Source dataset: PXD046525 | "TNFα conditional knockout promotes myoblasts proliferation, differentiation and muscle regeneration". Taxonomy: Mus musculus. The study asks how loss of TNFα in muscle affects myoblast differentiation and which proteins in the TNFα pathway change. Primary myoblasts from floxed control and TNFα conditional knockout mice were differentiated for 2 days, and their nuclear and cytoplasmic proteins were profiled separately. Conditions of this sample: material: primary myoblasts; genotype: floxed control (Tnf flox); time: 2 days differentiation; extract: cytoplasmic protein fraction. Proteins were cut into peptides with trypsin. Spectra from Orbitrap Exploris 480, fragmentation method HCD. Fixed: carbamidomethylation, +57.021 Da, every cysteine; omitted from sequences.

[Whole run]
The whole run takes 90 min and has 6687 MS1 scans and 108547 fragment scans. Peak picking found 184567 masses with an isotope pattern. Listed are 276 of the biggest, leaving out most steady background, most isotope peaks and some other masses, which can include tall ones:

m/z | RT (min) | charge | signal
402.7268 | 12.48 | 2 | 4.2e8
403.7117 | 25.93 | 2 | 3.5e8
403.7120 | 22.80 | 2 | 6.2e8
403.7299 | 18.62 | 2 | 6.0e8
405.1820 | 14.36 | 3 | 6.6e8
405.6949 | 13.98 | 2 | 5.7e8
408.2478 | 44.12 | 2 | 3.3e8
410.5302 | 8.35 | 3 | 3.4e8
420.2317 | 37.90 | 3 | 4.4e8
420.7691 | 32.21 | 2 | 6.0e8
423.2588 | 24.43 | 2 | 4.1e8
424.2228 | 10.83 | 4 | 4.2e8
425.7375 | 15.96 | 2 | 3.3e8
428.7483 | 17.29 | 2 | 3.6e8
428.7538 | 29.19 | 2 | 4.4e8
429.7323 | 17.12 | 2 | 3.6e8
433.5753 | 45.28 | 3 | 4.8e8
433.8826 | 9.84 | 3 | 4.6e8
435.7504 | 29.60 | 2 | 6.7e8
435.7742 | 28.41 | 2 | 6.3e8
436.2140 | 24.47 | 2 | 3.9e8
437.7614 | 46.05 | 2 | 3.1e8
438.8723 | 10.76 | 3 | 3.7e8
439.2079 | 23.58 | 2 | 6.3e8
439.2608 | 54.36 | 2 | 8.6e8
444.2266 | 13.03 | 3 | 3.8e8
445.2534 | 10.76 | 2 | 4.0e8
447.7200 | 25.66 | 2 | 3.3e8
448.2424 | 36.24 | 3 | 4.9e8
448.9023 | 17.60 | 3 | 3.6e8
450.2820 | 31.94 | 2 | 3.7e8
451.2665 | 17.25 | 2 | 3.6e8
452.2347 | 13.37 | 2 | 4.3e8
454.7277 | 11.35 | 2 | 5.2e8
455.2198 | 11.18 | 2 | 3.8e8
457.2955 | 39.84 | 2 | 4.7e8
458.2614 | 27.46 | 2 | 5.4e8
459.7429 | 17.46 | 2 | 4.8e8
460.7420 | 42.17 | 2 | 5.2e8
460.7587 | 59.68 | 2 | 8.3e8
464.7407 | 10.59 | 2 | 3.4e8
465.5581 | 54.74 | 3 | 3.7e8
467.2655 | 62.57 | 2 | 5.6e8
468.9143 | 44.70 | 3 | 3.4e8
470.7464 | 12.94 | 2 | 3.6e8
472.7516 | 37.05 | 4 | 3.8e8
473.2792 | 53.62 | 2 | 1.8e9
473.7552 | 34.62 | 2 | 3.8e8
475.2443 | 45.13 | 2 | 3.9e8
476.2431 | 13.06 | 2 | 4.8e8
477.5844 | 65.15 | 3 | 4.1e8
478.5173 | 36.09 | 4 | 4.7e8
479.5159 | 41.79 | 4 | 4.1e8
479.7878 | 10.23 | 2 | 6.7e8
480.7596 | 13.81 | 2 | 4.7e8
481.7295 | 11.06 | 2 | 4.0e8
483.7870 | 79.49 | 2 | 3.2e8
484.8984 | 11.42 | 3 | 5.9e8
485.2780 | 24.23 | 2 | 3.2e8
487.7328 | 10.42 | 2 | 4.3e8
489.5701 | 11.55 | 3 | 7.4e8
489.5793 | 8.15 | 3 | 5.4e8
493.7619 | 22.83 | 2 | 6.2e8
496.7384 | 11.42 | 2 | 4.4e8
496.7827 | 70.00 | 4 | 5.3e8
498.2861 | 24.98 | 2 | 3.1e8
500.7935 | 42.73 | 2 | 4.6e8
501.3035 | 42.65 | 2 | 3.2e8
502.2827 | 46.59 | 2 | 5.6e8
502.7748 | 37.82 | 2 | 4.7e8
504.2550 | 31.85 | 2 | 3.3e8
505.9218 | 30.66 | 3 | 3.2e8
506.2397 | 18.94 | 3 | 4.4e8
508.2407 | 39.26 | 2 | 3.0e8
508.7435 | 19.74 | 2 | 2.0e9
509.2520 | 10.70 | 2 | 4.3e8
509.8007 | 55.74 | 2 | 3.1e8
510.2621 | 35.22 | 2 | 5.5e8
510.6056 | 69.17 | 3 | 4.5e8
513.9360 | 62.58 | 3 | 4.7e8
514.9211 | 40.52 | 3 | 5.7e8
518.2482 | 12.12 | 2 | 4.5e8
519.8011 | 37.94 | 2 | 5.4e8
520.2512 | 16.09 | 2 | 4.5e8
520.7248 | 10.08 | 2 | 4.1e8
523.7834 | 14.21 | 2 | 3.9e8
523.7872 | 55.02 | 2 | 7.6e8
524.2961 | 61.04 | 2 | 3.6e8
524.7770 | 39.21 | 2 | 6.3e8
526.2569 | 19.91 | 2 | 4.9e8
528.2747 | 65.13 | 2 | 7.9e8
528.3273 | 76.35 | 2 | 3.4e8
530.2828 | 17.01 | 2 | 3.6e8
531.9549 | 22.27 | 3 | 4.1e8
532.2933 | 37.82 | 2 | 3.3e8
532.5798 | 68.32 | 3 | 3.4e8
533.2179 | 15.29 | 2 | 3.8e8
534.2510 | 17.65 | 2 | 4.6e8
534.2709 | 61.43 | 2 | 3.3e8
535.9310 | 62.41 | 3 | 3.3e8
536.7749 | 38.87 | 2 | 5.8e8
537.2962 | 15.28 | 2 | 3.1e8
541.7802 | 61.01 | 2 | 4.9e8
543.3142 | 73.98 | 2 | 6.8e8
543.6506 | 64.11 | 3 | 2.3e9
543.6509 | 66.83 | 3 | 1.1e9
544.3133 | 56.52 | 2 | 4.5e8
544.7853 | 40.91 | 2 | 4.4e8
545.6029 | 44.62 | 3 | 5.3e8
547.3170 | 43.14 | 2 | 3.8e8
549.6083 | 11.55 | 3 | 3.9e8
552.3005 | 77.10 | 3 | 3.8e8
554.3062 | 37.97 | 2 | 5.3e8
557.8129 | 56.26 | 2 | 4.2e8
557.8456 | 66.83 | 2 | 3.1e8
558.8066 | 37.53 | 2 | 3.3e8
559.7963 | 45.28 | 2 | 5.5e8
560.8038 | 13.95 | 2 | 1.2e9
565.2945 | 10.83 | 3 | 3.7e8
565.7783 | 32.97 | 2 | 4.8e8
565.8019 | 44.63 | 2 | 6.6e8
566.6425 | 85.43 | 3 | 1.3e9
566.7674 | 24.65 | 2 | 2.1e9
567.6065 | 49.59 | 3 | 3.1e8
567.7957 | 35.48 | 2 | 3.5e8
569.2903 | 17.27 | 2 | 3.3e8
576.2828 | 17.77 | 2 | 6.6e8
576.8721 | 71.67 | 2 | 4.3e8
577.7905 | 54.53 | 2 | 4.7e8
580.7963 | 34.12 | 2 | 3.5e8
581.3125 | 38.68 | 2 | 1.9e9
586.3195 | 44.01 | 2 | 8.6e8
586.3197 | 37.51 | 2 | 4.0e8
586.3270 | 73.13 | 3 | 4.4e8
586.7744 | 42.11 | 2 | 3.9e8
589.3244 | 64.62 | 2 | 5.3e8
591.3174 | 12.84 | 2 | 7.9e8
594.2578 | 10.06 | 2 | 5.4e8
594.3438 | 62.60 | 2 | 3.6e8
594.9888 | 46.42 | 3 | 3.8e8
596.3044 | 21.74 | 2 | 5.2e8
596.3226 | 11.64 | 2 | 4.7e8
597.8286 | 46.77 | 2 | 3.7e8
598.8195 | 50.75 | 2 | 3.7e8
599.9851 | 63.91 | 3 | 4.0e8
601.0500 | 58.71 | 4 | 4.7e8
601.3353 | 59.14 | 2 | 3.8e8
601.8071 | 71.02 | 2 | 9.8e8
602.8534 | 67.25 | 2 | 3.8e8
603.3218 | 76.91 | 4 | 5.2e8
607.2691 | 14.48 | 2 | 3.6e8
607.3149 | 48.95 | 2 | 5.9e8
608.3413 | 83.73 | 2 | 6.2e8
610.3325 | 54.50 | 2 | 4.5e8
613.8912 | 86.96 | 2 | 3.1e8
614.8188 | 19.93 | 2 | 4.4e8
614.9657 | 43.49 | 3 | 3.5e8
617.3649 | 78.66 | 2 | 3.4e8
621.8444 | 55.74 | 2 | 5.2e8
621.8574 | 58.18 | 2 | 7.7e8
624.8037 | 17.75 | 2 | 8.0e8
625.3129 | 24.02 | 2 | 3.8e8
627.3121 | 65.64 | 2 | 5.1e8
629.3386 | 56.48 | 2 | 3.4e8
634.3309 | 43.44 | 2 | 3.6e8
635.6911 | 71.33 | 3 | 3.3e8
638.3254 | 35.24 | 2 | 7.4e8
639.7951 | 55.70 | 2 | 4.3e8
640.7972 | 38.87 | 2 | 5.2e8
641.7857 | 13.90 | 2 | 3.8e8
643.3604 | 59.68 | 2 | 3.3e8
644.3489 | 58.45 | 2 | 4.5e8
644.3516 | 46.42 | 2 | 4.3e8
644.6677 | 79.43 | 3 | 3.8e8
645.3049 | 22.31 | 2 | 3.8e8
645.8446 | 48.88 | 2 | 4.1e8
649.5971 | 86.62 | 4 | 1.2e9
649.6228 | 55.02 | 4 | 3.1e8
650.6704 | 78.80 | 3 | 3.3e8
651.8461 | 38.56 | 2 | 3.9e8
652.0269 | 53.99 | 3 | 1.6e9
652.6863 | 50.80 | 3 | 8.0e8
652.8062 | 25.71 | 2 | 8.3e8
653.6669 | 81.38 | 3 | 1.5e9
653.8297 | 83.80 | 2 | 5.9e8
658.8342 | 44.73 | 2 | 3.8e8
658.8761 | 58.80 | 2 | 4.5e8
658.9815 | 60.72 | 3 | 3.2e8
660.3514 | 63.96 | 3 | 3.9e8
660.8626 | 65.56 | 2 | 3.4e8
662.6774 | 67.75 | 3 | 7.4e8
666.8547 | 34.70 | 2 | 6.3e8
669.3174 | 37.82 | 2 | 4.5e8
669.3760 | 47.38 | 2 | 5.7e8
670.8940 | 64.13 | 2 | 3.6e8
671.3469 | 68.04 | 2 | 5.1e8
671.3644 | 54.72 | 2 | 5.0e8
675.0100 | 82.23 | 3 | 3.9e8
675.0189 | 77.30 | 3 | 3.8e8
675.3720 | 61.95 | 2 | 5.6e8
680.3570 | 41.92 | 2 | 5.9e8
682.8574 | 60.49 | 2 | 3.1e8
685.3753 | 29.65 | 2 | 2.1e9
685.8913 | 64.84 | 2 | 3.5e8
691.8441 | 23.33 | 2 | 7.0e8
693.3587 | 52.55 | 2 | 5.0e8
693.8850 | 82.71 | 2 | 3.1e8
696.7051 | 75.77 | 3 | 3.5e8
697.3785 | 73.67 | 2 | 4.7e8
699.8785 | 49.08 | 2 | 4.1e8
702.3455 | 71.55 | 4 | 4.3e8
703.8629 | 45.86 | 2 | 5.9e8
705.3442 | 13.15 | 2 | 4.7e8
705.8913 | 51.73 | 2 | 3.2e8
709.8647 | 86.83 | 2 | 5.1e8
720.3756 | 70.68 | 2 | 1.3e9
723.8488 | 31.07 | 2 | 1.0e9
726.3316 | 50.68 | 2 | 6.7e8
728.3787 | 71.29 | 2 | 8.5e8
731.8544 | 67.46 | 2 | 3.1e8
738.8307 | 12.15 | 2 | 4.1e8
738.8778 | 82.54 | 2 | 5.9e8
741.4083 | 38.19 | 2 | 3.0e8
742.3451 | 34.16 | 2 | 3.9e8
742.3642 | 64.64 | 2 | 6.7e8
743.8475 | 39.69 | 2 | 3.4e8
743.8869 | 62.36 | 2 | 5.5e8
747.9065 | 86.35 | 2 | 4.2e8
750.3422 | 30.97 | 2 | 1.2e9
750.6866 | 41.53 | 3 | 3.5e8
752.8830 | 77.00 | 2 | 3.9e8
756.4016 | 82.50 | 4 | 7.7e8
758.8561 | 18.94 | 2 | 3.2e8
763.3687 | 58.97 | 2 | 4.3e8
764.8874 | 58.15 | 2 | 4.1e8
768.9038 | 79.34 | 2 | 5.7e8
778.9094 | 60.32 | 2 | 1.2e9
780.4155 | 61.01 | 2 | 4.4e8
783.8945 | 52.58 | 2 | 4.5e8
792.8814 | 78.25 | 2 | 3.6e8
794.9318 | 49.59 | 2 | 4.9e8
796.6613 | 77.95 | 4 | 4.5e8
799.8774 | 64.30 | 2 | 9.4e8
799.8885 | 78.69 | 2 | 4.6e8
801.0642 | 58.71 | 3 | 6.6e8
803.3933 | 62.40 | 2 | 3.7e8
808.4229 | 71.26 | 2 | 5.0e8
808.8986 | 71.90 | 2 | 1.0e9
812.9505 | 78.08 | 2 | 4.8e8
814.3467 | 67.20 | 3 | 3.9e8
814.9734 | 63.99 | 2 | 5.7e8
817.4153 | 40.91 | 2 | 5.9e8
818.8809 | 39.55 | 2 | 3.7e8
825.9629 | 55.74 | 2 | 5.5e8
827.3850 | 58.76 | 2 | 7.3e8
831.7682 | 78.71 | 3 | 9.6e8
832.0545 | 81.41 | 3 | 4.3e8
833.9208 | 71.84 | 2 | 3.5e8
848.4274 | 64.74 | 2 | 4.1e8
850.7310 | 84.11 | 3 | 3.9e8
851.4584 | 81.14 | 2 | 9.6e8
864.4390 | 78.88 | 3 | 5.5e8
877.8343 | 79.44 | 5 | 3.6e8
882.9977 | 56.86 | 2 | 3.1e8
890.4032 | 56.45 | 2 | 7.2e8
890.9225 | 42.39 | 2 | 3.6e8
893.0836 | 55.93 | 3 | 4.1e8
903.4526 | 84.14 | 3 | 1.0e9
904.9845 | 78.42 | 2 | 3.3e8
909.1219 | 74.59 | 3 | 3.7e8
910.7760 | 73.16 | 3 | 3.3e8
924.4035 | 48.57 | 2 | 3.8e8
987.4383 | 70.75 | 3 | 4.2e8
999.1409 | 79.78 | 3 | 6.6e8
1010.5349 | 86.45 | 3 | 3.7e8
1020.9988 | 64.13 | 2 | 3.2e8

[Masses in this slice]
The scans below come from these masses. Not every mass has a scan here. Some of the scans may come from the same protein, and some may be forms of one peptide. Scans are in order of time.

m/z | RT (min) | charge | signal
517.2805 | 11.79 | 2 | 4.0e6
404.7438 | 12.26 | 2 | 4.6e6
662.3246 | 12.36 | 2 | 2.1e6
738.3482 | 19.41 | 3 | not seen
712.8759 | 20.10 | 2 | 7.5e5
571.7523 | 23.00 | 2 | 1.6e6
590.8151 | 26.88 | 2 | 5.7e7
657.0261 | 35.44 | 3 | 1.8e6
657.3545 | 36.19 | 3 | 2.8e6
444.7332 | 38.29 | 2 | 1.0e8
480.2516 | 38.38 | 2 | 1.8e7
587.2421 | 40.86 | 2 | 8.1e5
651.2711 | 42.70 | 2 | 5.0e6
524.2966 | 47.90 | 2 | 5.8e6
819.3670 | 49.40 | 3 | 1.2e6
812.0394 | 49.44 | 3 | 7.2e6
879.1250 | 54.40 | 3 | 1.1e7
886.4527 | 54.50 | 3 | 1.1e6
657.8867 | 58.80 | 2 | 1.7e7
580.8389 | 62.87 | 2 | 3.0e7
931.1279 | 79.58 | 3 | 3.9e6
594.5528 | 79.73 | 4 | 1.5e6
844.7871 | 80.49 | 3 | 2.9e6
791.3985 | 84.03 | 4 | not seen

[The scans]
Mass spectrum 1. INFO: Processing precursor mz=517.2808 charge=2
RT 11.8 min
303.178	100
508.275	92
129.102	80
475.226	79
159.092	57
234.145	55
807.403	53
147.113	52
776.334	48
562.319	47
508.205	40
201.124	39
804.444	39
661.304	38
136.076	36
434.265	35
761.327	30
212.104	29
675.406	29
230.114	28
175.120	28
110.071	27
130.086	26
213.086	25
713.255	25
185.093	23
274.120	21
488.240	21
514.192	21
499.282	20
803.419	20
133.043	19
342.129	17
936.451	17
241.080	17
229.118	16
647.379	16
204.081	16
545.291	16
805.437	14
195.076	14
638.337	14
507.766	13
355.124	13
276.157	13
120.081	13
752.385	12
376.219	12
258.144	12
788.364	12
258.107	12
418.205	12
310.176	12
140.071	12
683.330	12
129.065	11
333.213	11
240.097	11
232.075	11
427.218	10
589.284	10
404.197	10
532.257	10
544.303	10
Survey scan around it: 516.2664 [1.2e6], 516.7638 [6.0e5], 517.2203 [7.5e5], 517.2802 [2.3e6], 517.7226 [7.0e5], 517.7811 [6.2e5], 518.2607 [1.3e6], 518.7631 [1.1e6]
Explained peaks: {"147.113": "y1 +K", "234.145": "y2 +S", "333.213": "y3 +V", "434.265": "y4 +T", "562.319": "y5 +Q", "675.406": "y6 +I", "804.444": "y7 +E", "230.114": "b2 +QT", "129.102": "y1-18", "130.086": "y1-17", "544.303": "y5-18", "545.291": "y5-17", "212.104": "b2-18", "213.086": "b2-17", "342.129": "b3-17", "683.330": "b6-18", "508.275": "p-18(2+)"}
Possible peptides:
1. QTEIQTVSK | confident, 99%
From: Aspartate--tRNA ligase, cytoplasmic (Dars1, Q922B2)

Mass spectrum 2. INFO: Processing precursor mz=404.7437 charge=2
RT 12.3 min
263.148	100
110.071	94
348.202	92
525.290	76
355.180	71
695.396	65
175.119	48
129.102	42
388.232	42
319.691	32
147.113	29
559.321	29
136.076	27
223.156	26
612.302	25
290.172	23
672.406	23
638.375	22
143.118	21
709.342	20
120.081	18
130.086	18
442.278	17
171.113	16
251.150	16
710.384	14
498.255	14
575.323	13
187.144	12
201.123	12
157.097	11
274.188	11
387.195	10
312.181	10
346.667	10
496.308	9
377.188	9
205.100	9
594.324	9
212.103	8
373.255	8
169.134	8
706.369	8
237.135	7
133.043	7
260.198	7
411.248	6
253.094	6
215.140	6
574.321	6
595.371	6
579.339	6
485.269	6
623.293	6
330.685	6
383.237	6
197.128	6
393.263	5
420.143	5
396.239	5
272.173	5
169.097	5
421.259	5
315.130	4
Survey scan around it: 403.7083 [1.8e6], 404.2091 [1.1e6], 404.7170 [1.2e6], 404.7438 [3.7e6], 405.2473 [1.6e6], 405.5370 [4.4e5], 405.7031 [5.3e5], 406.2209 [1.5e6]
Explained peaks: {"175.119": "y1 +R", "274.188": "y2 +V", "388.232": "y3 +N", "525.290": "y4 +H", "263.148": "y4(2+)", "638.375": "y5 +L", "319.691": "y5(2+)", "695.396": "y6 +G", "348.202": "y6(2+)", "171.113": "b2 +LG", "421.259": "b4 +LH", "143.118": "a2", "393.263": "a4", "223.156": "internal LH-28", "251.150": "internal LH", "110.071": "imm(H)"}
Possible peptides:
1. LGLHNVR | confident, 99%
From: Aspartate--tRNA ligase, cytoplasmic (Dars1, Q922B2)

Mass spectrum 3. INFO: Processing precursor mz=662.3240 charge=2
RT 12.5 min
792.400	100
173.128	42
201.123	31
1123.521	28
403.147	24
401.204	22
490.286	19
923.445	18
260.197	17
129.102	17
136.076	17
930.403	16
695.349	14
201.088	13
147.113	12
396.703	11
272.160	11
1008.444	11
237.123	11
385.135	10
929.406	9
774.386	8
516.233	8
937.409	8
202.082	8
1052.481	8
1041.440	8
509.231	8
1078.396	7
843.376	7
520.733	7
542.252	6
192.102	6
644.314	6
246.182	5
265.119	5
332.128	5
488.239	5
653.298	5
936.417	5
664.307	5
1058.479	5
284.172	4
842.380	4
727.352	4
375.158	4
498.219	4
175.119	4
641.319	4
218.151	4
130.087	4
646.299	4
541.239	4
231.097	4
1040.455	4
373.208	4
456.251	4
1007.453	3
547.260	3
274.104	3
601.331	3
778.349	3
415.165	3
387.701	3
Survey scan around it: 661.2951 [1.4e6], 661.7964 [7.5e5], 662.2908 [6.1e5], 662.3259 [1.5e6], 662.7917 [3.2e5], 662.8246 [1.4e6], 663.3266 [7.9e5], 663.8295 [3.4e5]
Explained peaks: {"147.113": "y1 +K", "284.172": "y2 +H", "695.349": "y6", "792.400": "y7 +P", "396.703": "y7(2+)", "923.445": "y8 +M", "1052.481": "y9 +E", "1123.521": "y10 +A", "201.123": "b2 +TV", "272.160": "b3 +A", "401.204": "b4 +E", "129.102": "y1-18", "130.087": "y1-17", "774.386": "y7-18", "387.701": "y7-18(2+)", "173.128": "a2", "373.208": "a4", "201.088": "internal AE", "332.128": "internal AEM", "646.299": "internal PPAQDH"}
Possible peptides:
1. TVAEMPPAQDHK | confident, 99%
From: Trifunctional purine biosynthetic protein adenosine-3 (Gart, Q64737)

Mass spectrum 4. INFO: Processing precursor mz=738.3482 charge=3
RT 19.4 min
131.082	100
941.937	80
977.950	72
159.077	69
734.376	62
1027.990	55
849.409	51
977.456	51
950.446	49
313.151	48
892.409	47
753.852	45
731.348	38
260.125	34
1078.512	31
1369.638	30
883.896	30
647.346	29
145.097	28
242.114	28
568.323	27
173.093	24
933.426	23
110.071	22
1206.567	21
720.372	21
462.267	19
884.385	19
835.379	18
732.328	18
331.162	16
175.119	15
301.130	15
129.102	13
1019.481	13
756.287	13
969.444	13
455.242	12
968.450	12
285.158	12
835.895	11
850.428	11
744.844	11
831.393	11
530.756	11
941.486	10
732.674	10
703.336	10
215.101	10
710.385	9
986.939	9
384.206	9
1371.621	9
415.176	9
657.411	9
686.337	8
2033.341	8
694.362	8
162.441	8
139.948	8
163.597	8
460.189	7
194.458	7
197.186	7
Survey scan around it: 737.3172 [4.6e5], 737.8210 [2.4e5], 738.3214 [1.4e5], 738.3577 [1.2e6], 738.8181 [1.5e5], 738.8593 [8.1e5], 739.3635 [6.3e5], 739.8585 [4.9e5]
Explained peaks: {"175.119": "y1 +R", "462.267": "y4 +SSI", "647.346": "y6 +GQ", "734.376": "y7 +S", "849.409": "y8 +D", "950.446": "y9 +T", "1078.512": "y10 +Q", "1206.567": "y11 +Q", "1369.638": "y12 +Y", "753.852": "y13(2+) +H", "835.379": "y14(2+) +Y", "892.409": "y15(2+) +N", "941.937": "y16(2+) +V", "977.456": "y17(2+) +A", "1027.990": "y18(2+) +T", "159.077": "b2 +SA", "260.125": "b3 +T", "331.162": "b4 +A", "831.393": "y8-18", "933.426": "y9-17", "530.756": "y10-18(2+)", "744.844": "y13-18(2+)", "883.896": "y15-17(2+)", "968.450": "y17-18(2+)", "1019.481": "y18-17(2+)", "242.114": "b3-18", "313.151": "b4-18", "131.082": "a2", "732.328": "p-18(3+)", "732.674": "p-17(3+)", "145.097": "internal AT-28", "173.093": "internal AT", "285.158": "internal AVN", "301.130": "internal YH", "110.071": "imm(H)", "977.950": "y17(2+) isotope"}
Possible peptides:
1. SATAVNYHYQQTDSGQSSIR | confident, 99%
From: Threonine synthase-like 2 (Thnsl2, Q80W22)

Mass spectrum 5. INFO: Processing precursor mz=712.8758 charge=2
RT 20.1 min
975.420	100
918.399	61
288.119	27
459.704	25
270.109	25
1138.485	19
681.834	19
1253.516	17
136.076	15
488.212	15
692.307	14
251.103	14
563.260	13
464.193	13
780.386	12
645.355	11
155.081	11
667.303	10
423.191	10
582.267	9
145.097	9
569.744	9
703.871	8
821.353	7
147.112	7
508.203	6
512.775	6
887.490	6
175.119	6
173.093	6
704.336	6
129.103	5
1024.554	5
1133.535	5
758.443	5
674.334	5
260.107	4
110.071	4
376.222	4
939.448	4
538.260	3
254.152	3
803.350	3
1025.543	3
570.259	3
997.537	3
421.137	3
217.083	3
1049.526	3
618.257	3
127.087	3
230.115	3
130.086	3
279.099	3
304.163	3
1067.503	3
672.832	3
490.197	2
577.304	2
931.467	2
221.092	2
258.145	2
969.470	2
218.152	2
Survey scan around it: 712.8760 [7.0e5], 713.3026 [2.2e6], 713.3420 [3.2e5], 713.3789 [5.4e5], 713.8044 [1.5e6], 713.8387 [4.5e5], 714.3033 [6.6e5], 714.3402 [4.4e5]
Explained peaks: {"147.112": "y1 +K", "376.222": "y3 +TQ", "645.355": "y6 +PTA", "758.443": "y7 +I", "887.490": "y8 +E", "1024.554": "y9 +H", "512.775": "y9(2+)", "577.304": "y10(2+) +E", "538.260": "b5", "667.303": "b6 +E", "780.386": "b7 +I", "1049.526": "b10 +PTA", "129.103": "y1-18", "130.086": "y1-17", "258.145": "y2-17", "254.152": "b3-18", "703.871": "p-18(2+)", "110.071": "imm(H)"}
Possible peptides:
1. ASIEHEIPTATQK | confident, 99%
From: Protein phosphatase 1 regulatory subunit 21 (Ppp1r21, Q3TDD9)
Likely co-fragmented peptide: ATDYGPEEVCER [z=2] - b2 173.093, y1 175.119, b3 288.119, y2 304.163, y3 464.193, b5 508.203, y4 563.260, y5 692.307, y7 918.399, y8 975.420, y9 1138.485, y10 1253.516

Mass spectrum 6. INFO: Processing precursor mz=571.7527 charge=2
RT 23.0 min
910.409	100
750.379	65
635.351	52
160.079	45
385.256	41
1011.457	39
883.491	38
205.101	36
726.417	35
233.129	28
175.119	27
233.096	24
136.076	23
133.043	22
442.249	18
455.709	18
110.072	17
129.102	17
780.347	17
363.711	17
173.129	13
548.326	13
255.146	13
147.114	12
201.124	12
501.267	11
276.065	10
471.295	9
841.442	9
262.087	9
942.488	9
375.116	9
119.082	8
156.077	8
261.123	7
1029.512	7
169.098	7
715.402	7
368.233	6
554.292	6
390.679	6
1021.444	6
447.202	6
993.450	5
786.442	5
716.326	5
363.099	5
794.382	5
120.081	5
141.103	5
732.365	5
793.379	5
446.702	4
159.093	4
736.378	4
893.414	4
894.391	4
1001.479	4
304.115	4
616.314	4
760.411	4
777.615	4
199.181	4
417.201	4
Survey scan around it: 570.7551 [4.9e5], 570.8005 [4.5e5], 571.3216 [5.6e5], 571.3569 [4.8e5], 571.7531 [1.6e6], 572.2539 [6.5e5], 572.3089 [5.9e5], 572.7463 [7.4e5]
Explained peaks: {"175.119": "y1 +R", "385.256": "y3 +PI", "635.351": "y5 +SY", "750.379": "y6 +D", "910.409": "y7 +C", "455.709": "y7(2+)", "1011.457": "y8 +T", "233.096": "b2 +MT", "368.233": "y3-17", "732.365": "y6-18", "446.702": "y7-18(2+)", "993.450": "y8-18", "375.116": "b3-18", "205.101": "a2", "233.129": "internal YP-28", "261.123": "internal YP", "262.087": "internal TC", "276.065": "internal CD", "363.099": "internal CDS", "133.043": "imm(C(cam))", "136.076": "imm(Y)"}
Possible peptides:
1. MTCDSYPIR | confident, 99%
From: Zinc finger CCCH-type antiviral protein 1 (Zc3hav1, Q3UPF5)

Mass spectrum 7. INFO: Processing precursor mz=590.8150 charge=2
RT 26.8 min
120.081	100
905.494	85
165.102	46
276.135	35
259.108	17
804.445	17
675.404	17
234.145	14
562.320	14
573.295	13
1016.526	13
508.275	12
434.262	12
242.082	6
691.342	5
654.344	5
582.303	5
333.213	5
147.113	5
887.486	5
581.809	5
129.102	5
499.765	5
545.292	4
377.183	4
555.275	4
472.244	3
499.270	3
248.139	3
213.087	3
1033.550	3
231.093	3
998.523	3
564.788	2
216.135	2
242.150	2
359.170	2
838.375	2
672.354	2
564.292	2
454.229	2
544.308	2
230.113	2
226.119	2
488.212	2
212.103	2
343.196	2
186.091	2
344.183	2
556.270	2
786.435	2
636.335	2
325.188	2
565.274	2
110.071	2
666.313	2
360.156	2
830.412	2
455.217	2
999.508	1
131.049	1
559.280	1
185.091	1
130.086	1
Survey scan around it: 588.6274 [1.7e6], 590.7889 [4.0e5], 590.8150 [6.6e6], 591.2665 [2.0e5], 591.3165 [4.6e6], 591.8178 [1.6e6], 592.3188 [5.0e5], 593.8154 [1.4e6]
Compared with scan 1, this peptide measures about 147.07 Da heavier. Shared peaks include scan 1's y1, y2, y3, y4, y5, y6 and y7. Moved by the same mass: that scan's b2 to 377.183 (b3 here).
Explained peaks: {"147.113": "y1 +K", "234.145": "y2 +S", "333.213": "y3 +V", "434.262": "y4 +T", "562.320": "y5 +Q", "675.404": "y6 +I", "804.445": "y7 +E", "905.494": "y8 +T", "1033.550": "y9 +Q", "276.135": "b2 +FQ", "377.183": "b3 +T", "129.102": "y1-18", "130.086": "y1-17", "216.135": "y2-18", "544.308": "y5-18", "545.292": "y5-17", "786.435": "y7-18", "887.486": "y8-18", "1016.526": "y9-17", "508.275": "y9-18(2+)", "259.108": "b2-17", "359.170": "b3-18", "360.156": "b3-17", "488.212": "b4-18", "830.412": "b7-18", "248.139": "a2", "581.809": "p-18(2+)", "582.303": "p-17(2+)", "212.103": "internal QT-18", "230.113": "internal QT", "242.150": "internal IQ", "325.188": "internal IQT-18", "343.196": "internal IQT", "344.183": "internal TEI", "472.244": "internal QTEI", "120.081": "imm(F)"}
Possible peptides:
1. FQTEIQTVSK | confident, 99%
From: Aspartate--tRNA ligase, cytoplasmic (Dars1, Q922B2)

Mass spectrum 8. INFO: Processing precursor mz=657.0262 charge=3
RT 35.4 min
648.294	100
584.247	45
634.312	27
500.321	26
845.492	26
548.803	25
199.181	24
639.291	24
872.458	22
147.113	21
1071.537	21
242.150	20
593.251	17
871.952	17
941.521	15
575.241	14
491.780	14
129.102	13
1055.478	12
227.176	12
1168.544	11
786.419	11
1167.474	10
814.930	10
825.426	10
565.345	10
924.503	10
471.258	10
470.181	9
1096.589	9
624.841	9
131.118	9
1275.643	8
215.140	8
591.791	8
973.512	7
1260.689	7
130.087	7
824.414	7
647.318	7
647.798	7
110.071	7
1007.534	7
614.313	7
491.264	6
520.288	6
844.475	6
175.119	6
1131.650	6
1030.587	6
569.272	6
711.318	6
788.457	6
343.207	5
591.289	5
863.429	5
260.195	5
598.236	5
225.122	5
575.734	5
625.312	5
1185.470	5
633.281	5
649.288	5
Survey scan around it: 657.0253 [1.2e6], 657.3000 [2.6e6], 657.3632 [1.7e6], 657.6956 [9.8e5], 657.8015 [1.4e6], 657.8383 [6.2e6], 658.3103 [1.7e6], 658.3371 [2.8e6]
Explained peaks: {"147.113": "y1 +K", "500.321": "y4 +PQK", "1030.587": "y10", "1131.650": "y11 +T", "1260.689": "y12 +E", "786.419": "y15(2+) +PDV", "814.930": "y16(2+) +G", "871.952": "y17(2+) +N", "227.176": "b2 +LL", "129.102": "y1-18", "130.087": "y1-17", "242.150": "y4-17(2+)", "199.181": "a2", "872.458": "y17(2+) isotope"}
Possible peptides:
1. LLNGPDVETGTSTAIPQKK | probable, 90%
From: Putative divalent cation/proton antiporter TMEM165 (Tmem165, P52875)
Likely co-fragmented peptide: LQM(+15.99)VEMPLAHK [z=2] - y5 565.345, y7 825.426, y8 924.503, y9 1071.537

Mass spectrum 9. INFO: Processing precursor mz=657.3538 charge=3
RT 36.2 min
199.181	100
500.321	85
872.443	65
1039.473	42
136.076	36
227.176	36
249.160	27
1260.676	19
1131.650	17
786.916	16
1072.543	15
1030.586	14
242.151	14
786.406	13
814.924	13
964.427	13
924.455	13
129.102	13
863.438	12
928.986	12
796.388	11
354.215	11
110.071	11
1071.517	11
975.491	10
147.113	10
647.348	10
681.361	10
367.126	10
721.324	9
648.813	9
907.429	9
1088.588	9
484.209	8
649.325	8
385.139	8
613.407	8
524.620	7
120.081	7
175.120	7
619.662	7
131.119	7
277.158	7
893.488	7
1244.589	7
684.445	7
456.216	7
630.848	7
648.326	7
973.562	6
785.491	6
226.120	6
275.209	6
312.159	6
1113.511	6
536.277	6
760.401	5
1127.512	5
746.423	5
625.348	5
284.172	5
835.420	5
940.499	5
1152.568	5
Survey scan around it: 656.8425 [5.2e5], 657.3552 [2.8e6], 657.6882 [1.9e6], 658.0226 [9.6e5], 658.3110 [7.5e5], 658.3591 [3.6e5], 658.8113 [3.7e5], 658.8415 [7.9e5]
Against scan 8, the neutral mass is about 0.98 Da heavier. Recurring here: scan 8's b2, y1, y4, y10, y11, y12, y15(2+) and y16(2+). Moved by the same mass, divided by the ion's charge: that scan's y17(2+) to 872.443.
Explained peaks: {"147.113": "y1 +K", "275.209": "y2 +K", "500.321": "y4 +PQ", "613.407": "y5 +I", "684.445": "y6 +A", "785.491": "y7 +T", "973.562": "y9 +TS", "1030.586": "y10 +G", "1131.650": "y11 +T", "1260.676": "y12 +E", "630.848": "y12(2+)", "786.406": "y15(2+) +PDV", "814.924": "y16(2+) +G", "872.443": "y17(2+) +N(+0.98)", "928.986": "y18(2+) +L", "619.662": "y18(3+)", "227.176": "b2 +LL", "129.102": "y1-18", "242.151": "y4-17(2+)", "863.438": "y17-18(2+)", "199.181": "a2", "226.120": "internal PQ", "354.215": "internal PQK", "385.139": "internal N(+0.98)GPD"}
Possible peptides:
1. LLN(+0.98)GPDVETGTSTAIPQKK | confident, 98%
From: Putative divalent cation/proton antiporter TMEM165 (Tmem165, P52875)

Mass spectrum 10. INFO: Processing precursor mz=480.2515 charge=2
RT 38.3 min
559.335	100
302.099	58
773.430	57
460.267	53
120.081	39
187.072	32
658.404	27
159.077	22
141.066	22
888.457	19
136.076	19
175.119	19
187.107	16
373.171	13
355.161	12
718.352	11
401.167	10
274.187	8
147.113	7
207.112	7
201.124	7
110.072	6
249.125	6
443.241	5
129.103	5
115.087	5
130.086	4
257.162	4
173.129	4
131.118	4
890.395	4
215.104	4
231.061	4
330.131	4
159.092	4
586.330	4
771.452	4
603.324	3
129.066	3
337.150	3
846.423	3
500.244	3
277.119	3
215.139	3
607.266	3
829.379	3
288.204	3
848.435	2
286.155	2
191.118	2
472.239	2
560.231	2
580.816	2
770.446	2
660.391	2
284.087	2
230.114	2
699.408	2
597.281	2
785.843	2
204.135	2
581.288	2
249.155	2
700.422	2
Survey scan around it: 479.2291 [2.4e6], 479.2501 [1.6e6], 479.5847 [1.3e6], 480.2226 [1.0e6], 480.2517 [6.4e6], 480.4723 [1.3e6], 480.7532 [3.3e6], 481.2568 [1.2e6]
Explained peaks: {"175.119": "y1 +R", "274.187": "y2 +V", "460.267": "y3 +W", "559.335": "y4 +V", "658.404": "y5 +V", "773.430": "y6 +D", "888.457": "y7 +D", "187.072": "b2 +AD", "302.099": "b3 +D", "401.167": "b4 +V", "257.162": "y2-17", "443.241": "y3-17", "284.087": "b3-18", "159.077": "a2", "373.171": "a4", "187.107": "internal DV-28", "215.104": "internal DV", "231.061": "internal DD", "286.155": "internal VW", "330.131": "internal DDV", "159.092": "imm(W)"}
Possible peptides:
1. ADDVVWVR | confident, 99%
From: Aspartate--tRNA ligase, cytoplasmic (Dars1, Q922B2)

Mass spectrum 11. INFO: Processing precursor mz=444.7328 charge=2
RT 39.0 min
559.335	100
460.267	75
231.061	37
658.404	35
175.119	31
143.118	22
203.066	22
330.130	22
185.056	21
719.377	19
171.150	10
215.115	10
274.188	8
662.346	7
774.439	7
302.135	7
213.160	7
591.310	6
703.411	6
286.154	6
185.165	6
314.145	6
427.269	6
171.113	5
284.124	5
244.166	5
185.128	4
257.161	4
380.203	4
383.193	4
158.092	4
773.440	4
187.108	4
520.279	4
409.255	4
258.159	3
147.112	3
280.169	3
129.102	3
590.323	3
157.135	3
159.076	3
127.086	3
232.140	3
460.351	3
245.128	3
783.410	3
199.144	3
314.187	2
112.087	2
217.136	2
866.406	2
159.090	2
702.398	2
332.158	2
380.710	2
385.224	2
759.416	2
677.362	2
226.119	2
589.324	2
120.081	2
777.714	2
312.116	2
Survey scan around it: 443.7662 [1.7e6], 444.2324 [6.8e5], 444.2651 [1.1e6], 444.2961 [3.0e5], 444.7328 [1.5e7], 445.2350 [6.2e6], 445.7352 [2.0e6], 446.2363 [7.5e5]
Compared with scan 10, this peptide measures about 71.04 Da lighter. Recurring here: scan 10's y1, y2, y3, y4 and y5. Moved by the same mass: that scan's b3 to 231.061 (b2 here), b4 to 330.130 (b3 here).
Explained peaks: {"175.119": "y1 +R", "274.188": "y2 +V", "460.267": "y3 +W", "559.335": "y4 +V", "280.169": "y4(2+)", "658.404": "y5 +V", "231.061": "b2 +DD", "330.130": "b3 +V", "158.092": "y1-17", "257.161": "y2-17", "312.116": "b3-18", "203.066": "a2", "302.135": "a3", "171.150": "internal VV-28", "199.144": "internal VV", "258.159": "internal VW-28", "286.154": "internal VW", "385.224": "internal VVW", "112.087": "imm(R-17)", "159.090": "imm(W)"}
Possible peptides:
1. DDVVWVR | confident, 99%
From: Aspartate--tRNA ligase, cytoplasmic (Dars1, Q922B2)

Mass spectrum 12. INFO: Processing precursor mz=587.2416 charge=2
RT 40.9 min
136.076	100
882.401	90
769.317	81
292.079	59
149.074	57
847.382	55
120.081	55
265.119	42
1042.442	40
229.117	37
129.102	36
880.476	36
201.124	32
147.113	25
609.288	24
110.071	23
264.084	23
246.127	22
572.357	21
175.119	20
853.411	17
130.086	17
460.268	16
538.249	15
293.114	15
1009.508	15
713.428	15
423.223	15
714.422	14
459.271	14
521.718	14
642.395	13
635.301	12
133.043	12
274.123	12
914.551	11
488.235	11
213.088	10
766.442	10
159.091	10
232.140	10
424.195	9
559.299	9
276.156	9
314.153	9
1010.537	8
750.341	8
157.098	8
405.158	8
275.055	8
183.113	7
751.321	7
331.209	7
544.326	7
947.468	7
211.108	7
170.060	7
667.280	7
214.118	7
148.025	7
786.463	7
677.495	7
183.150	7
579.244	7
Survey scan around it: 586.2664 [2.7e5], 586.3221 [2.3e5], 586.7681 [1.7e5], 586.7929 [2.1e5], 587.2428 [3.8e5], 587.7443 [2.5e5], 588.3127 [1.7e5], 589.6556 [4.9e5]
Explained peaks: {"147.113": "y1 +K", "276.156": "y2 +E", "423.223": "y3 +F", "538.249": "y4 +D", "609.288": "y5 +A", "769.317": "y6 +C", "882.401": "y7 +I", "1042.442": "y8 +C", "521.718": "y8(2+)", "292.079": "b2 +MC", "405.158": "b3 +I", "129.102": "y1-18", "130.086": "y1-17", "264.084": "a2", "120.081": "imm(F)", "133.043": "imm(C(cam))"}
Possible peptides:
1. MCICADFEK | confident, 99%
From: Aspartate--tRNA ligase, cytoplasmic (Dars1, Q922B2)

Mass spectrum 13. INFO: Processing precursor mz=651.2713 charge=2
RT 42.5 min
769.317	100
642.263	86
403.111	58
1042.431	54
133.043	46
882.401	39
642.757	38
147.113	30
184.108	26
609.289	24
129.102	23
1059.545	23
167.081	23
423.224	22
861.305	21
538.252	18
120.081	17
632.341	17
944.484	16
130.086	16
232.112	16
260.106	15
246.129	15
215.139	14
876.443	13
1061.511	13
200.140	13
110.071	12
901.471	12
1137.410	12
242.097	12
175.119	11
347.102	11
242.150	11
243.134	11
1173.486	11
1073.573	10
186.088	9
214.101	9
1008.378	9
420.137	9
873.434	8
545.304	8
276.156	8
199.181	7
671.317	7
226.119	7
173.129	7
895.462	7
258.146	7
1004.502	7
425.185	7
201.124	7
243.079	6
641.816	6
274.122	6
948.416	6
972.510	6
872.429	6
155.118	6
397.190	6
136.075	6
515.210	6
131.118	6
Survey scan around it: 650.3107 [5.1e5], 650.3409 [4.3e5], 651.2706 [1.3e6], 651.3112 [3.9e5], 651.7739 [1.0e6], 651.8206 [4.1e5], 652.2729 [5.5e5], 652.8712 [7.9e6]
Compared with scan 12, this peptide measures about 128.06 Da heavier. Recurring here: scan 12's y1, y2, y3, y4, y5, y6, y7 and y8. Moved by the same mass: scan 12's b2 to 420.137 (b3 here).
Explained peaks: {"147.113": "y1 +K", "276.156": "y2 +E", "423.224": "y3 +F", "538.252": "y4 +D", "609.289": "y5 +A", "769.317": "y6 +C", "882.401": "y7 +I", "1042.431": "y8 +C", "1173.486": "y9 +M", "260.106": "b2 +QM", "420.137": "b3 +C", "129.102": "y1-18", "130.086": "y1-17", "258.146": "y2-18", "242.097": "b2-18", "243.079": "b2-17", "403.111": "b3-17", "515.210": "b4-18", "861.305": "b7-18", "1008.378": "b8-18", "1137.410": "b9-18", "232.112": "a2", "642.263": "p-18(2+)", "642.757": "p-17(2+)", "246.129": "internal CI-28", "274.122": "internal CI", "347.102": "internal CAD", "120.081": "imm(F)", "133.043": "imm(C(cam))"}
Possible peptides:
1. QMCICADFEK | confident, 99%
From: Aspartate--tRNA ligase, cytoplasmic (Dars1, Q922B2)
Likely co-fragmented peptide: LESADQLAEAVR [z=2] - y1 175.119, b2 243.134, y5 545.304, y8 901.471, y9 972.510, y10 1059.545

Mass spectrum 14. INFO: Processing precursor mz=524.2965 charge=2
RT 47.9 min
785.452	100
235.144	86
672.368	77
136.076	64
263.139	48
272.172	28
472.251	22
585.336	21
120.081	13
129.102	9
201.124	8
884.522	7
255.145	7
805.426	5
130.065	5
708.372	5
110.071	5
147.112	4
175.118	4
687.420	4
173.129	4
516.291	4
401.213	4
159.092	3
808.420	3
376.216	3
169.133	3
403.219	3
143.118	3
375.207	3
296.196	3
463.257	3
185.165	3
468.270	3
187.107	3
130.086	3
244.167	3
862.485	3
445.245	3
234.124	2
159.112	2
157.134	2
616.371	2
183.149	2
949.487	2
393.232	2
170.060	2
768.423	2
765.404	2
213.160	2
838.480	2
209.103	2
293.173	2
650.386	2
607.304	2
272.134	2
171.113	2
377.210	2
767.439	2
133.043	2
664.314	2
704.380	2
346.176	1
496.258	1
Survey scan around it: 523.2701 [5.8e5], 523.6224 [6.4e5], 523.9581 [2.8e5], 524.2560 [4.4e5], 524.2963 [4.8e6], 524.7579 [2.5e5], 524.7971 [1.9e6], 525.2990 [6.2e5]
Explained peaks: {"175.118": "y1 +R", "272.172": "y2 +P", "401.213": "y3 +E", "472.251": "y4 +A", "585.336": "y5 +L", "293.173": "y5(2+)", "672.368": "y6 +S", "785.452": "y7 +I", "393.232": "y7(2+)", "884.522": "y8 +V", "263.139": "b2 +YV", "463.257": "b4 +IS", "255.145": "y2-17", "767.439": "y7-18", "768.423": "y7-17", "445.245": "b4-18", "235.144": "a2", "173.129": "internal IS-28", "185.165": "internal VI-28", "201.124": "internal IS", "213.160": "internal VI", "136.076": "imm(Y)"}
Possible peptides:
1. YVISLAEPR | confident, 99%
From: Aspartate--tRNA ligase, cytoplasmic (Dars1, Q922B2)

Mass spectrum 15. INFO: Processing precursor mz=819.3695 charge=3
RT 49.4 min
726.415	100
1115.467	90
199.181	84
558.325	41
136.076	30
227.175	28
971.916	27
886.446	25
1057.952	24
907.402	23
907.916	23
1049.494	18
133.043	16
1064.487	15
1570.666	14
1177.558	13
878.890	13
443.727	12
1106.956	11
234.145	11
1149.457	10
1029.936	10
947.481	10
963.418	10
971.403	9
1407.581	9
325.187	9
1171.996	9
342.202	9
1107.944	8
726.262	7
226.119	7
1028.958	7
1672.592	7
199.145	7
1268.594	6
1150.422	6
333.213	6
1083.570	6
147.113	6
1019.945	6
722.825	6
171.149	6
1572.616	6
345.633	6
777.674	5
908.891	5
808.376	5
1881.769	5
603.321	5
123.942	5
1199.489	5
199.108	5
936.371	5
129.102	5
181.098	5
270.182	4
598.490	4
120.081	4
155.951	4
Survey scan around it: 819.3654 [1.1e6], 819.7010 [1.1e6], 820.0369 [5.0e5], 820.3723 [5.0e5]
Explained peaks: none
Possible peptides: no reliable match

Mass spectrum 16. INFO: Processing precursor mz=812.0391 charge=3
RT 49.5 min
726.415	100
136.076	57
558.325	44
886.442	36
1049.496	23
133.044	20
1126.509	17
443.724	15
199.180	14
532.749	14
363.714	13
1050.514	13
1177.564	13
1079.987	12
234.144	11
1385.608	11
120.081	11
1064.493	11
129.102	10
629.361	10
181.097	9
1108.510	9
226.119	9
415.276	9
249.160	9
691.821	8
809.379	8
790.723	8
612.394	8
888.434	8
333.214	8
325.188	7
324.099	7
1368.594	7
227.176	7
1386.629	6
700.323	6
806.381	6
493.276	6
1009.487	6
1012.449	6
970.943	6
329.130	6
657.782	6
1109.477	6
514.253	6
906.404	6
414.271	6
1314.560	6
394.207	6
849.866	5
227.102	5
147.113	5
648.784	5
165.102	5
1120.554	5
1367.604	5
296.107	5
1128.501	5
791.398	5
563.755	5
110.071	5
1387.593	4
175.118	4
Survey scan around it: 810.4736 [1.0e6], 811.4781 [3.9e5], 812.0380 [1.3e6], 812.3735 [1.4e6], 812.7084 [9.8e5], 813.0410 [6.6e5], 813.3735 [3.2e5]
Explained peaks: {"147.113": "y1 +K", "234.144": "y2 +S", "333.214": "y3 +V", "558.325": "y5 +PQ", "629.361": "y6 +A", "726.415": "y7 +P", "363.714": "y7(2+)", "886.442": "y8 +C", "443.724": "y8(2+)", "1049.496": "y9 +Y", "1120.554": "y10 +A", "1177.564": "y11 +G", "227.176": "b2 +LL", "514.253": "b5 +DGD", "700.323": "b7 +EG", "1012.449": "b10 +PNT", "1126.509": "b12 +GG", "1314.560": "b14 +MG", "1385.608": "b15 +A", "129.102": "y1-18", "1108.510": "b12-18", "1109.477": "b12-17", "1367.604": "b15-18", "1368.594": "b15-17", "199.180": "a2", "226.119": "internal PQ", "296.107": "internal YC-28", "324.099": "internal YC", "325.188": "internal PQV", "329.130": "internal CPA", "394.207": "internal PAPQ", "493.276": "internal PAPQV", "133.044": "imm(C(cam))", "136.076": "imm(Y)"}
Possible peptides:
1. LLDGDEGPNTGGMGAYCPAPQVSK | confident, 99%
From: Trifunctional purine biosynthetic protein adenosine-3 (Gart, Q64737)

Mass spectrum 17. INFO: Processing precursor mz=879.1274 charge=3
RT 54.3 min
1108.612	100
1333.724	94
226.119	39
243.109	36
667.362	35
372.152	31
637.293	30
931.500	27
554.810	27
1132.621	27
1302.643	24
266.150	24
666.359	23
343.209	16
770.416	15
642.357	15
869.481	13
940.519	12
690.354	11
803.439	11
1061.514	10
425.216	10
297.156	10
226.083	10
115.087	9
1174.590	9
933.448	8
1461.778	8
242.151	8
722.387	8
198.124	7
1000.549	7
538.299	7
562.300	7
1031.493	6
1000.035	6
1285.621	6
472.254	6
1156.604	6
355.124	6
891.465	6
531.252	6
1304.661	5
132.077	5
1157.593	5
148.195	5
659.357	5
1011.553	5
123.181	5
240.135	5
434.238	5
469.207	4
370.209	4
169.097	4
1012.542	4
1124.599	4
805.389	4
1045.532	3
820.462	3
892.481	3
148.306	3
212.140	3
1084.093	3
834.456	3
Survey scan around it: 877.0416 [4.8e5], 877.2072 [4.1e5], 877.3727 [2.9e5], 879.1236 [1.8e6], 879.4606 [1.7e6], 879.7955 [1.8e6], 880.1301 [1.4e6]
Explained peaks: {"343.209": "y3 +PAR", "472.254": "y4 +E", "642.357": "y6 +GL", "770.416": "y7 +Q", "869.481": "y8 +V", "940.519": "y9 +A", "1011.553": "y10 +A", "1108.612": "y11 +P", "554.810": "y11(2+)", "1333.724": "y13 +PQ", "667.362": "y13(2+)", "1461.778": "y14 +Q", "1000.035": "y19(2+)", "1084.093": "y21(2+) +PA", "1132.621": "y22(2+) +P", "243.109": "b2 +NQ", "372.152": "b3 +E", "469.207": "b4 +P", "637.293": "b6 +PA", "805.389": "b8 +PA", "933.448": "b9 +Q", "1061.514": "b10 +Q", "1174.590": "b11 +L", "1302.643": "b12 +Q", "722.387": "y14-18(2+)", "226.083": "b2-17", "355.124": "b3-17", "1285.621": "b12-17", "169.097": "internal PA", "198.124": "internal QP-28", "226.119": "internal QP", "240.135": "internal APA", "242.151": "internal QL", "266.150": "internal PPA", "297.156": "internal PAQ", "370.209": "internal QQL", "425.216": "internal PAQQ", "434.238": "internal PPAPA", "538.299": "internal PAQQL", "562.300": "internal PPAPAQ", "666.359": "internal PAQQLQ"}
Possible peptides:
1. NQEPPAPAQQLQPQPAAVQGLEPAR | confident, 99%
From: Putative divalent cation/proton antiporter TMEM165 (Tmem165, P52875)

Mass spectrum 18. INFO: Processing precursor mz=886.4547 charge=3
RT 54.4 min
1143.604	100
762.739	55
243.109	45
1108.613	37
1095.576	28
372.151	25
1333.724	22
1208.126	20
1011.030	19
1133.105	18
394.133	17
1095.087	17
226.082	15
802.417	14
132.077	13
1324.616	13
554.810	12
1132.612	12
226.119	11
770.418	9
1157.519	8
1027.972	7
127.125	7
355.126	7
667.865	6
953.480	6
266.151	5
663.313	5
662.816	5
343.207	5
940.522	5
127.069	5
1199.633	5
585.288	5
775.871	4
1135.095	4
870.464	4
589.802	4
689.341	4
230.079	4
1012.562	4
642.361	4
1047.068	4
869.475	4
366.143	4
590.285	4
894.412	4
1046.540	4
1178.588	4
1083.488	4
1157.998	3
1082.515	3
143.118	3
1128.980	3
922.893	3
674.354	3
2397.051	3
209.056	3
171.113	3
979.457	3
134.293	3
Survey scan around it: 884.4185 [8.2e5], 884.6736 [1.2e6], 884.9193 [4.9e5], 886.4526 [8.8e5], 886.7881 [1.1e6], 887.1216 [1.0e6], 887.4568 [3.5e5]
Explained peaks: none
Possible peptides: unknown

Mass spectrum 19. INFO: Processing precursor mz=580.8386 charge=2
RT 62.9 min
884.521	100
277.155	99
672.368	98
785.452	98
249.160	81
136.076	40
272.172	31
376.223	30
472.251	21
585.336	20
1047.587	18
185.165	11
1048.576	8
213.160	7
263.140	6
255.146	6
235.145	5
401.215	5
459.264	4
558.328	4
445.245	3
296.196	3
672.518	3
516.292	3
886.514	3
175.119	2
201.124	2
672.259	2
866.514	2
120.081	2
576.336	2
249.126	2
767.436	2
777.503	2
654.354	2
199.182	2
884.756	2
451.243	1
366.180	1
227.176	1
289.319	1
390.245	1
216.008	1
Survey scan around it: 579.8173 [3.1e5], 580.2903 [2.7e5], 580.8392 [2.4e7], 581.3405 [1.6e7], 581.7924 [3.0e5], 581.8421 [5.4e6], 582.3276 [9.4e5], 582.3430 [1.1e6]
Relative to scan 14, the neutral mass is about 113.08 Da heavier. The peaks in common include that scan's y1, y2, y3, y4, y5, y6, y7 and y8. Moved by the same mass: that scan's b2 to 376.223 (b3 here), b4 to 576.336 (b5 here).
Explained peaks: {"175.119": "y1 +R", "272.172": "y2 +P", "401.215": "y3 +E", "472.251": "y4 +A", "585.336": "y5 +L", "672.368": "y6 +S", "785.452": "y7 +I", "884.521": "y8 +V", "1047.587": "y9 +Y", "277.155": "b2 +IY", "376.223": "b3 +V", "576.336": "b5 +IS", "255.146": "y2-17", "654.354": "y6-18", "767.436": "y7-18", "866.514": "y8-18", "558.328": "b5-18", "249.160": "a2", "185.165": "internal VI-28", "201.124": "internal IS", "213.160": "internal VI", "235.145": "internal YV-28", "263.140": "internal YV", "136.076": "imm(Y)"}
Possible peptides:
1. IYVISLAEPR | confident, 99%
From: Aspartate--tRNA ligase, cytoplasmic (Dars1, Q922B2)

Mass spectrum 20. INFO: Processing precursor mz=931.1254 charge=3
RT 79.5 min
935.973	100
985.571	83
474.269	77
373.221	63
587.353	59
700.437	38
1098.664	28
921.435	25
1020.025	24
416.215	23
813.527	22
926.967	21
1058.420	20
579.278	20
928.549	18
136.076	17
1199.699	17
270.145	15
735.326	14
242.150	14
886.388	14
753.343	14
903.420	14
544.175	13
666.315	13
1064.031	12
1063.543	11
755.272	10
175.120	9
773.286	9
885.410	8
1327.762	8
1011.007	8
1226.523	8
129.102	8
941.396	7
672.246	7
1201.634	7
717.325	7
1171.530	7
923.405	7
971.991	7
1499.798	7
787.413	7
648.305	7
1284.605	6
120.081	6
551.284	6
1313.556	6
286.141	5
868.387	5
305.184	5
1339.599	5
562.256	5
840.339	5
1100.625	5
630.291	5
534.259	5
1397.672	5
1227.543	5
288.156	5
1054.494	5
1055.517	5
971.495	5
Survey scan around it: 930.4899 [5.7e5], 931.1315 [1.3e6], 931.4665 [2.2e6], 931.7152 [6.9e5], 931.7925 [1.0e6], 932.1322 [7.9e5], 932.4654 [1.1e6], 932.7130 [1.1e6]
Explained peaks: {"175.120": "y1 +R", "373.221": "y3 +PT", "474.269": "y4 +T", "587.353": "y5 +L", "700.437": "y6 +L", "813.527": "y7 +L", "928.549": "y8 +D", "985.571": "y9 +G", "1098.664": "y10 +L", "1199.699": "y11 +T", "1327.762": "y12 +Q", "1499.798": "y14 +GD", "935.973": "y18(2+)", "971.495": "y19(2+) +A", "1020.025": "y20(2+) +P", "1063.543": "y21(2+) +S", "288.156": "b3 +SSL", "416.215": "b4 +Q", "579.278": "b5 +Y", "666.315": "b6 +S", "753.343": "b7 +S", "921.435": "b9 +PA", "926.967": "y18-18(2+)", "1011.007": "y20-18(2+)", "270.145": "b3-18", "562.256": "b5-17", "648.305": "b6-18", "735.326": "b7-18", "903.420": "b9-18", "551.284": "a5", "242.150": "internal LQ", "286.141": "internal LGD", "136.076": "imm(Y)", "971.991": "y19(2+) isotope"}
Possible peptides:
1. SSLQYSSPAPGGCGDQTLGDLLLTPTR | confident, 99%
From: Trifunctional purine biosynthetic protein adenosine-3 (Gart, Q64737)

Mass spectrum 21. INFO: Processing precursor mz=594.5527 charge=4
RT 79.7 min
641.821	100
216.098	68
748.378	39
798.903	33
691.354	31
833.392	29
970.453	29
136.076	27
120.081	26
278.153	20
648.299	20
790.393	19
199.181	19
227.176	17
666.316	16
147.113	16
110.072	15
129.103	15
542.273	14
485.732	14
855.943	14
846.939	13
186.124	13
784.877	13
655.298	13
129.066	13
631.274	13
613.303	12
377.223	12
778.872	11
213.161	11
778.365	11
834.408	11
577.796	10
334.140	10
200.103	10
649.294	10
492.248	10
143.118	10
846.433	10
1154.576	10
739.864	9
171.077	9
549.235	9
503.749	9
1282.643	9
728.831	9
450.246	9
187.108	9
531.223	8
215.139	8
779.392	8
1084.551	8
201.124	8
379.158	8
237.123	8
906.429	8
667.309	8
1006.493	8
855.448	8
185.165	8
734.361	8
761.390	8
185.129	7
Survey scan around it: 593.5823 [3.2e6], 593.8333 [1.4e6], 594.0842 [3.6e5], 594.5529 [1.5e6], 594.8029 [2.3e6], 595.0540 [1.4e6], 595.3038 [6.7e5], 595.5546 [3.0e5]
Explained peaks: {"147.113": "y1 +K", "278.153": "y2 +M", "377.223": "y3 +V", "492.248": "y4 +D", "833.392": "y7 +GFH", "970.453": "y8 +H", "485.732": "y8(2+)", "542.273": "y9(2+) +L", "1154.576": "y10 +A", "577.796": "y10(2+)", "613.303": "y11(2+) +A", "1282.643": "y12 +G", "641.821": "y12(2+)", "691.354": "y13(2+) +V", "748.378": "y14(2+) +N", "798.903": "y15(2+) +T", "855.448": "y16(2+) +L", "216.098": "b2 +TN", "379.158": "b3 +Y", "666.316": "b6 +TSV", "779.392": "b7 +L", "129.103": "y1-18", "739.864": "y14-17(2+)", "790.393": "y15-17(2+)", "846.433": "y16-18(2+)", "846.939": "y16-17(2+)", "549.235": "b5-18", "648.299": "b6-18", "761.390": "b7-18", "129.066": "internal GA", "185.129": "internal AL", "185.165": "internal VL-28", "187.108": "internal SV", "200.103": "internal GAA", "213.161": "internal VL", "215.139": "internal LT", "110.072": "imm(H)", "120.081": "imm(F)", "136.076": "imm(Y)", "855.943": "y16(2+) isotope"}
Possible peptides:
1. TNYTSVLTNVGAALHGFHDVMK | confident, 99%
From: Protein phosphatase 1 regulatory subunit 21 (Ppp1r21, Q3TDD9)

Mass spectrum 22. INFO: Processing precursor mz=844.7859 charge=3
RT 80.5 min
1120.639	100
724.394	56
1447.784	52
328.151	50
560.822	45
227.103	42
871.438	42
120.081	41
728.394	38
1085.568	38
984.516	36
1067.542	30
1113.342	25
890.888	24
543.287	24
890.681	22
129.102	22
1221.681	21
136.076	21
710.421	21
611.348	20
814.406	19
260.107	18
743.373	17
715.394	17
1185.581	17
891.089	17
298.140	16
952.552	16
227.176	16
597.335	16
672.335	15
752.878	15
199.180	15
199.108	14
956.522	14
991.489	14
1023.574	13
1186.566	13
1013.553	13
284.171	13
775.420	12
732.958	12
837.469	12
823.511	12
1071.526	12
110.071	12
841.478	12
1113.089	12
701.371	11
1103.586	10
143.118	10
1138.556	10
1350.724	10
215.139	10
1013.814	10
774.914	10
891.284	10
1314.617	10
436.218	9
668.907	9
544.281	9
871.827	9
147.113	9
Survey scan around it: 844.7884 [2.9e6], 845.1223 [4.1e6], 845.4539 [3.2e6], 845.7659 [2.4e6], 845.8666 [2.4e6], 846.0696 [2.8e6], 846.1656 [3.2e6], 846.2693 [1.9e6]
Explained peaks: {"147.113": "y1 +K", "284.171": "y2 +H", "597.335": "y5 +ALE", "710.421": "y6 +L", "823.511": "y7 +I", "952.552": "y8 +E", "1023.574": "y9 +A", "1120.639": "y10 +P", "560.822": "y10(2+)", "1221.681": "y11 +T", "611.348": "y11(2+)", "1350.724": "y12 +E", "1447.784": "y13 +P", "724.394": "y13(2+)", "774.914": "y14(2+) +T", "544.281": "b5", "672.335": "b6 +Q", "743.373": "b7 +A", "814.406": "b8 +A", "871.438": "b9 +G", "984.516": "b10 +L", "1085.568": "b11 +T", "129.102": "y1-18", "715.394": "y13-18(2+)", "1067.542": "b11-18", "956.522": "a10", "199.108": "internal TP", "199.180": "internal IL-28", "215.139": "internal LT", "227.103": "internal PE", "227.176": "internal IL", "298.140": "internal PEA", "328.151": "internal TPE", "110.071": "imm(H)", "120.081": "imm(F)", "775.420": "y14(2+) isotope"}
Possible peptides:
1. FPEAVQAAGLTPETPAEILALEHK | likely, 80%
2. PFEAVQAAGLTPETPAEILALEHK | unlikely, 20%
Two adjacent residues could be the other way round.
From: Threonine synthase-like 2 (Thnsl2, Q80W22), if the peptide is right

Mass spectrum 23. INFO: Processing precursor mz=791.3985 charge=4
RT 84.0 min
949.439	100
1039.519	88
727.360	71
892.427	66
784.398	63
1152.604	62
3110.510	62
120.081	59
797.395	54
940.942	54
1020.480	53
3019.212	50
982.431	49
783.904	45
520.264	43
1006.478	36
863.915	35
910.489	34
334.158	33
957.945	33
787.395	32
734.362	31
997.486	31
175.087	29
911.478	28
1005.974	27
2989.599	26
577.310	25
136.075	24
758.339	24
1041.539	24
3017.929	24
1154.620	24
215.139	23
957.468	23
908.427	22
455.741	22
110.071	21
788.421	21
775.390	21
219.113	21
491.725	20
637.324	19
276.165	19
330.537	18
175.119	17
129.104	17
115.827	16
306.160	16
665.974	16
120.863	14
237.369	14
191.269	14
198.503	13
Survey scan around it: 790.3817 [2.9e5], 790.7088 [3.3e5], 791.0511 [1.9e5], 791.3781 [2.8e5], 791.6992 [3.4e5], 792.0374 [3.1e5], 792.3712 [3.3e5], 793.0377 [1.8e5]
Explained peaks: {"175.119": "y1 +R", "276.165": "y2 +T", "758.339": "y6", "982.431": "y8 +HS", "491.725": "y8(2+)", "727.360": "y13(2+)", "783.904": "y14(2+) +L", "863.915": "y15(2+) +C", "892.427": "y16(2+) +G", "949.439": "y17(2+) +N", "1005.974": "y18(2+) +I", "797.395": "b7", "910.489": "b8 +L", "455.741": "b8(2+)", "1039.519": "b9 +E", "520.264": "b9(2+)", "1152.604": "b10 +L", "775.390": "y14-17(2+)", "940.942": "y17-17(2+)", "997.486": "y18-17(2+)", "110.071": "imm(H)", "120.081": "imm(F)", "1006.478": "y18(2+) isotope"}
Possible peptides:
1. N(+0.98)GVHFLQLELINGCLSASLLHSHDTETR | probable, 85%
From: Guanine nucleotide-exchange factor SEC12 (Preb, Q9WUQ2)

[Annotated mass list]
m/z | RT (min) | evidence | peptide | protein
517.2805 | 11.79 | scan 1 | QTEIQTVSK | Dars1
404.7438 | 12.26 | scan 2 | LGLHNVR | Dars1
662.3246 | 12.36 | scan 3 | TVAEMPPAQDHK | Gart
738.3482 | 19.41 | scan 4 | SATAVNYHYQQTDSGQSSIR | Thnsl2
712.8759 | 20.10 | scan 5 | ASIEHEIPTATQK | Ppp1r21
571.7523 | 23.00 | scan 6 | MTCDSYPIR | Zc3hav1
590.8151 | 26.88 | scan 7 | FQTEIQTVSK | Dars1
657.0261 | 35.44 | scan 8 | LLNGPDVETGTSTAIPQKK | Tmem165
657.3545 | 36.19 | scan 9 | LLN(+0.98)GPDVETGTSTAIPQKK | Tmem165
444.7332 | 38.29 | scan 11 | DDVVWVR | Dars1
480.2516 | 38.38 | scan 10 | ADDVVWVR | Dars1
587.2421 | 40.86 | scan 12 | MCICADFEK | Dars1
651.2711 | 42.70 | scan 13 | QMCICADFEK | Dars1
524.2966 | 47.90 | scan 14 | YVISLAEPR | Dars1
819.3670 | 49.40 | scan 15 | unknown | -
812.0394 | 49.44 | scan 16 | LLDGDEGPNTGGMGAYCPAPQVSK | Gart
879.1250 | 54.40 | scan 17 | NQEPPAPAQQLQPQPAAVQGLEPAR | Tmem165
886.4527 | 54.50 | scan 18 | unknown | -
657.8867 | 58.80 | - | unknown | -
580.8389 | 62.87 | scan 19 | IYVISLAEPR | Dars1
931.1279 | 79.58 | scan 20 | SSLQYSSPAPGGCGDQTLGDLLLTPTR | Gart
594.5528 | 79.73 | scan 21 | TNYTSVLTNVGAALHGFHDVMK | Ppp1r21
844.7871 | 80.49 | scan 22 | FPEAVQAAGLTPETPAEILALEHK (uncertain) | Thnsl2, if the peptide is right
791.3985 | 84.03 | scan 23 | N(+0.98)GVHFLQLELINGCLSASLLHSHDTETR | Preb

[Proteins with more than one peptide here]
- Scans 1, 2, 7, 10, 11, 12, 13, 14 and 19: 9 peptides of Aspartate--tRNA ligase, cytoplasmic (Dars1, Q922B2). These scans cover residues 56-63, 142-151, 255-264, 321-330 and 481-487 of its 501 residues.
- Scans 3, 16 and 20: 3 peptides of Trifunctional purine biosynthetic protein adenosine-3 (Gart, Q64737). These scans cover residues 208-219, 221-244 and 634-660 of its 1010 residues.
- Scans 5 and 21: 2 peptides of Protein phosphatase 1 regulatory subunit 21 (Ppp1r21, Q3TDD9). These scans cover residues 418-439 and 449-461 of its 780 residues.
- Scans 8, 9 and 17: 2 peptides of Putative divalent cation/proton antiporter TMEM165 (Tmem165, P52875). These scans cover residues 43-67 and 209-227 of its 323 residues.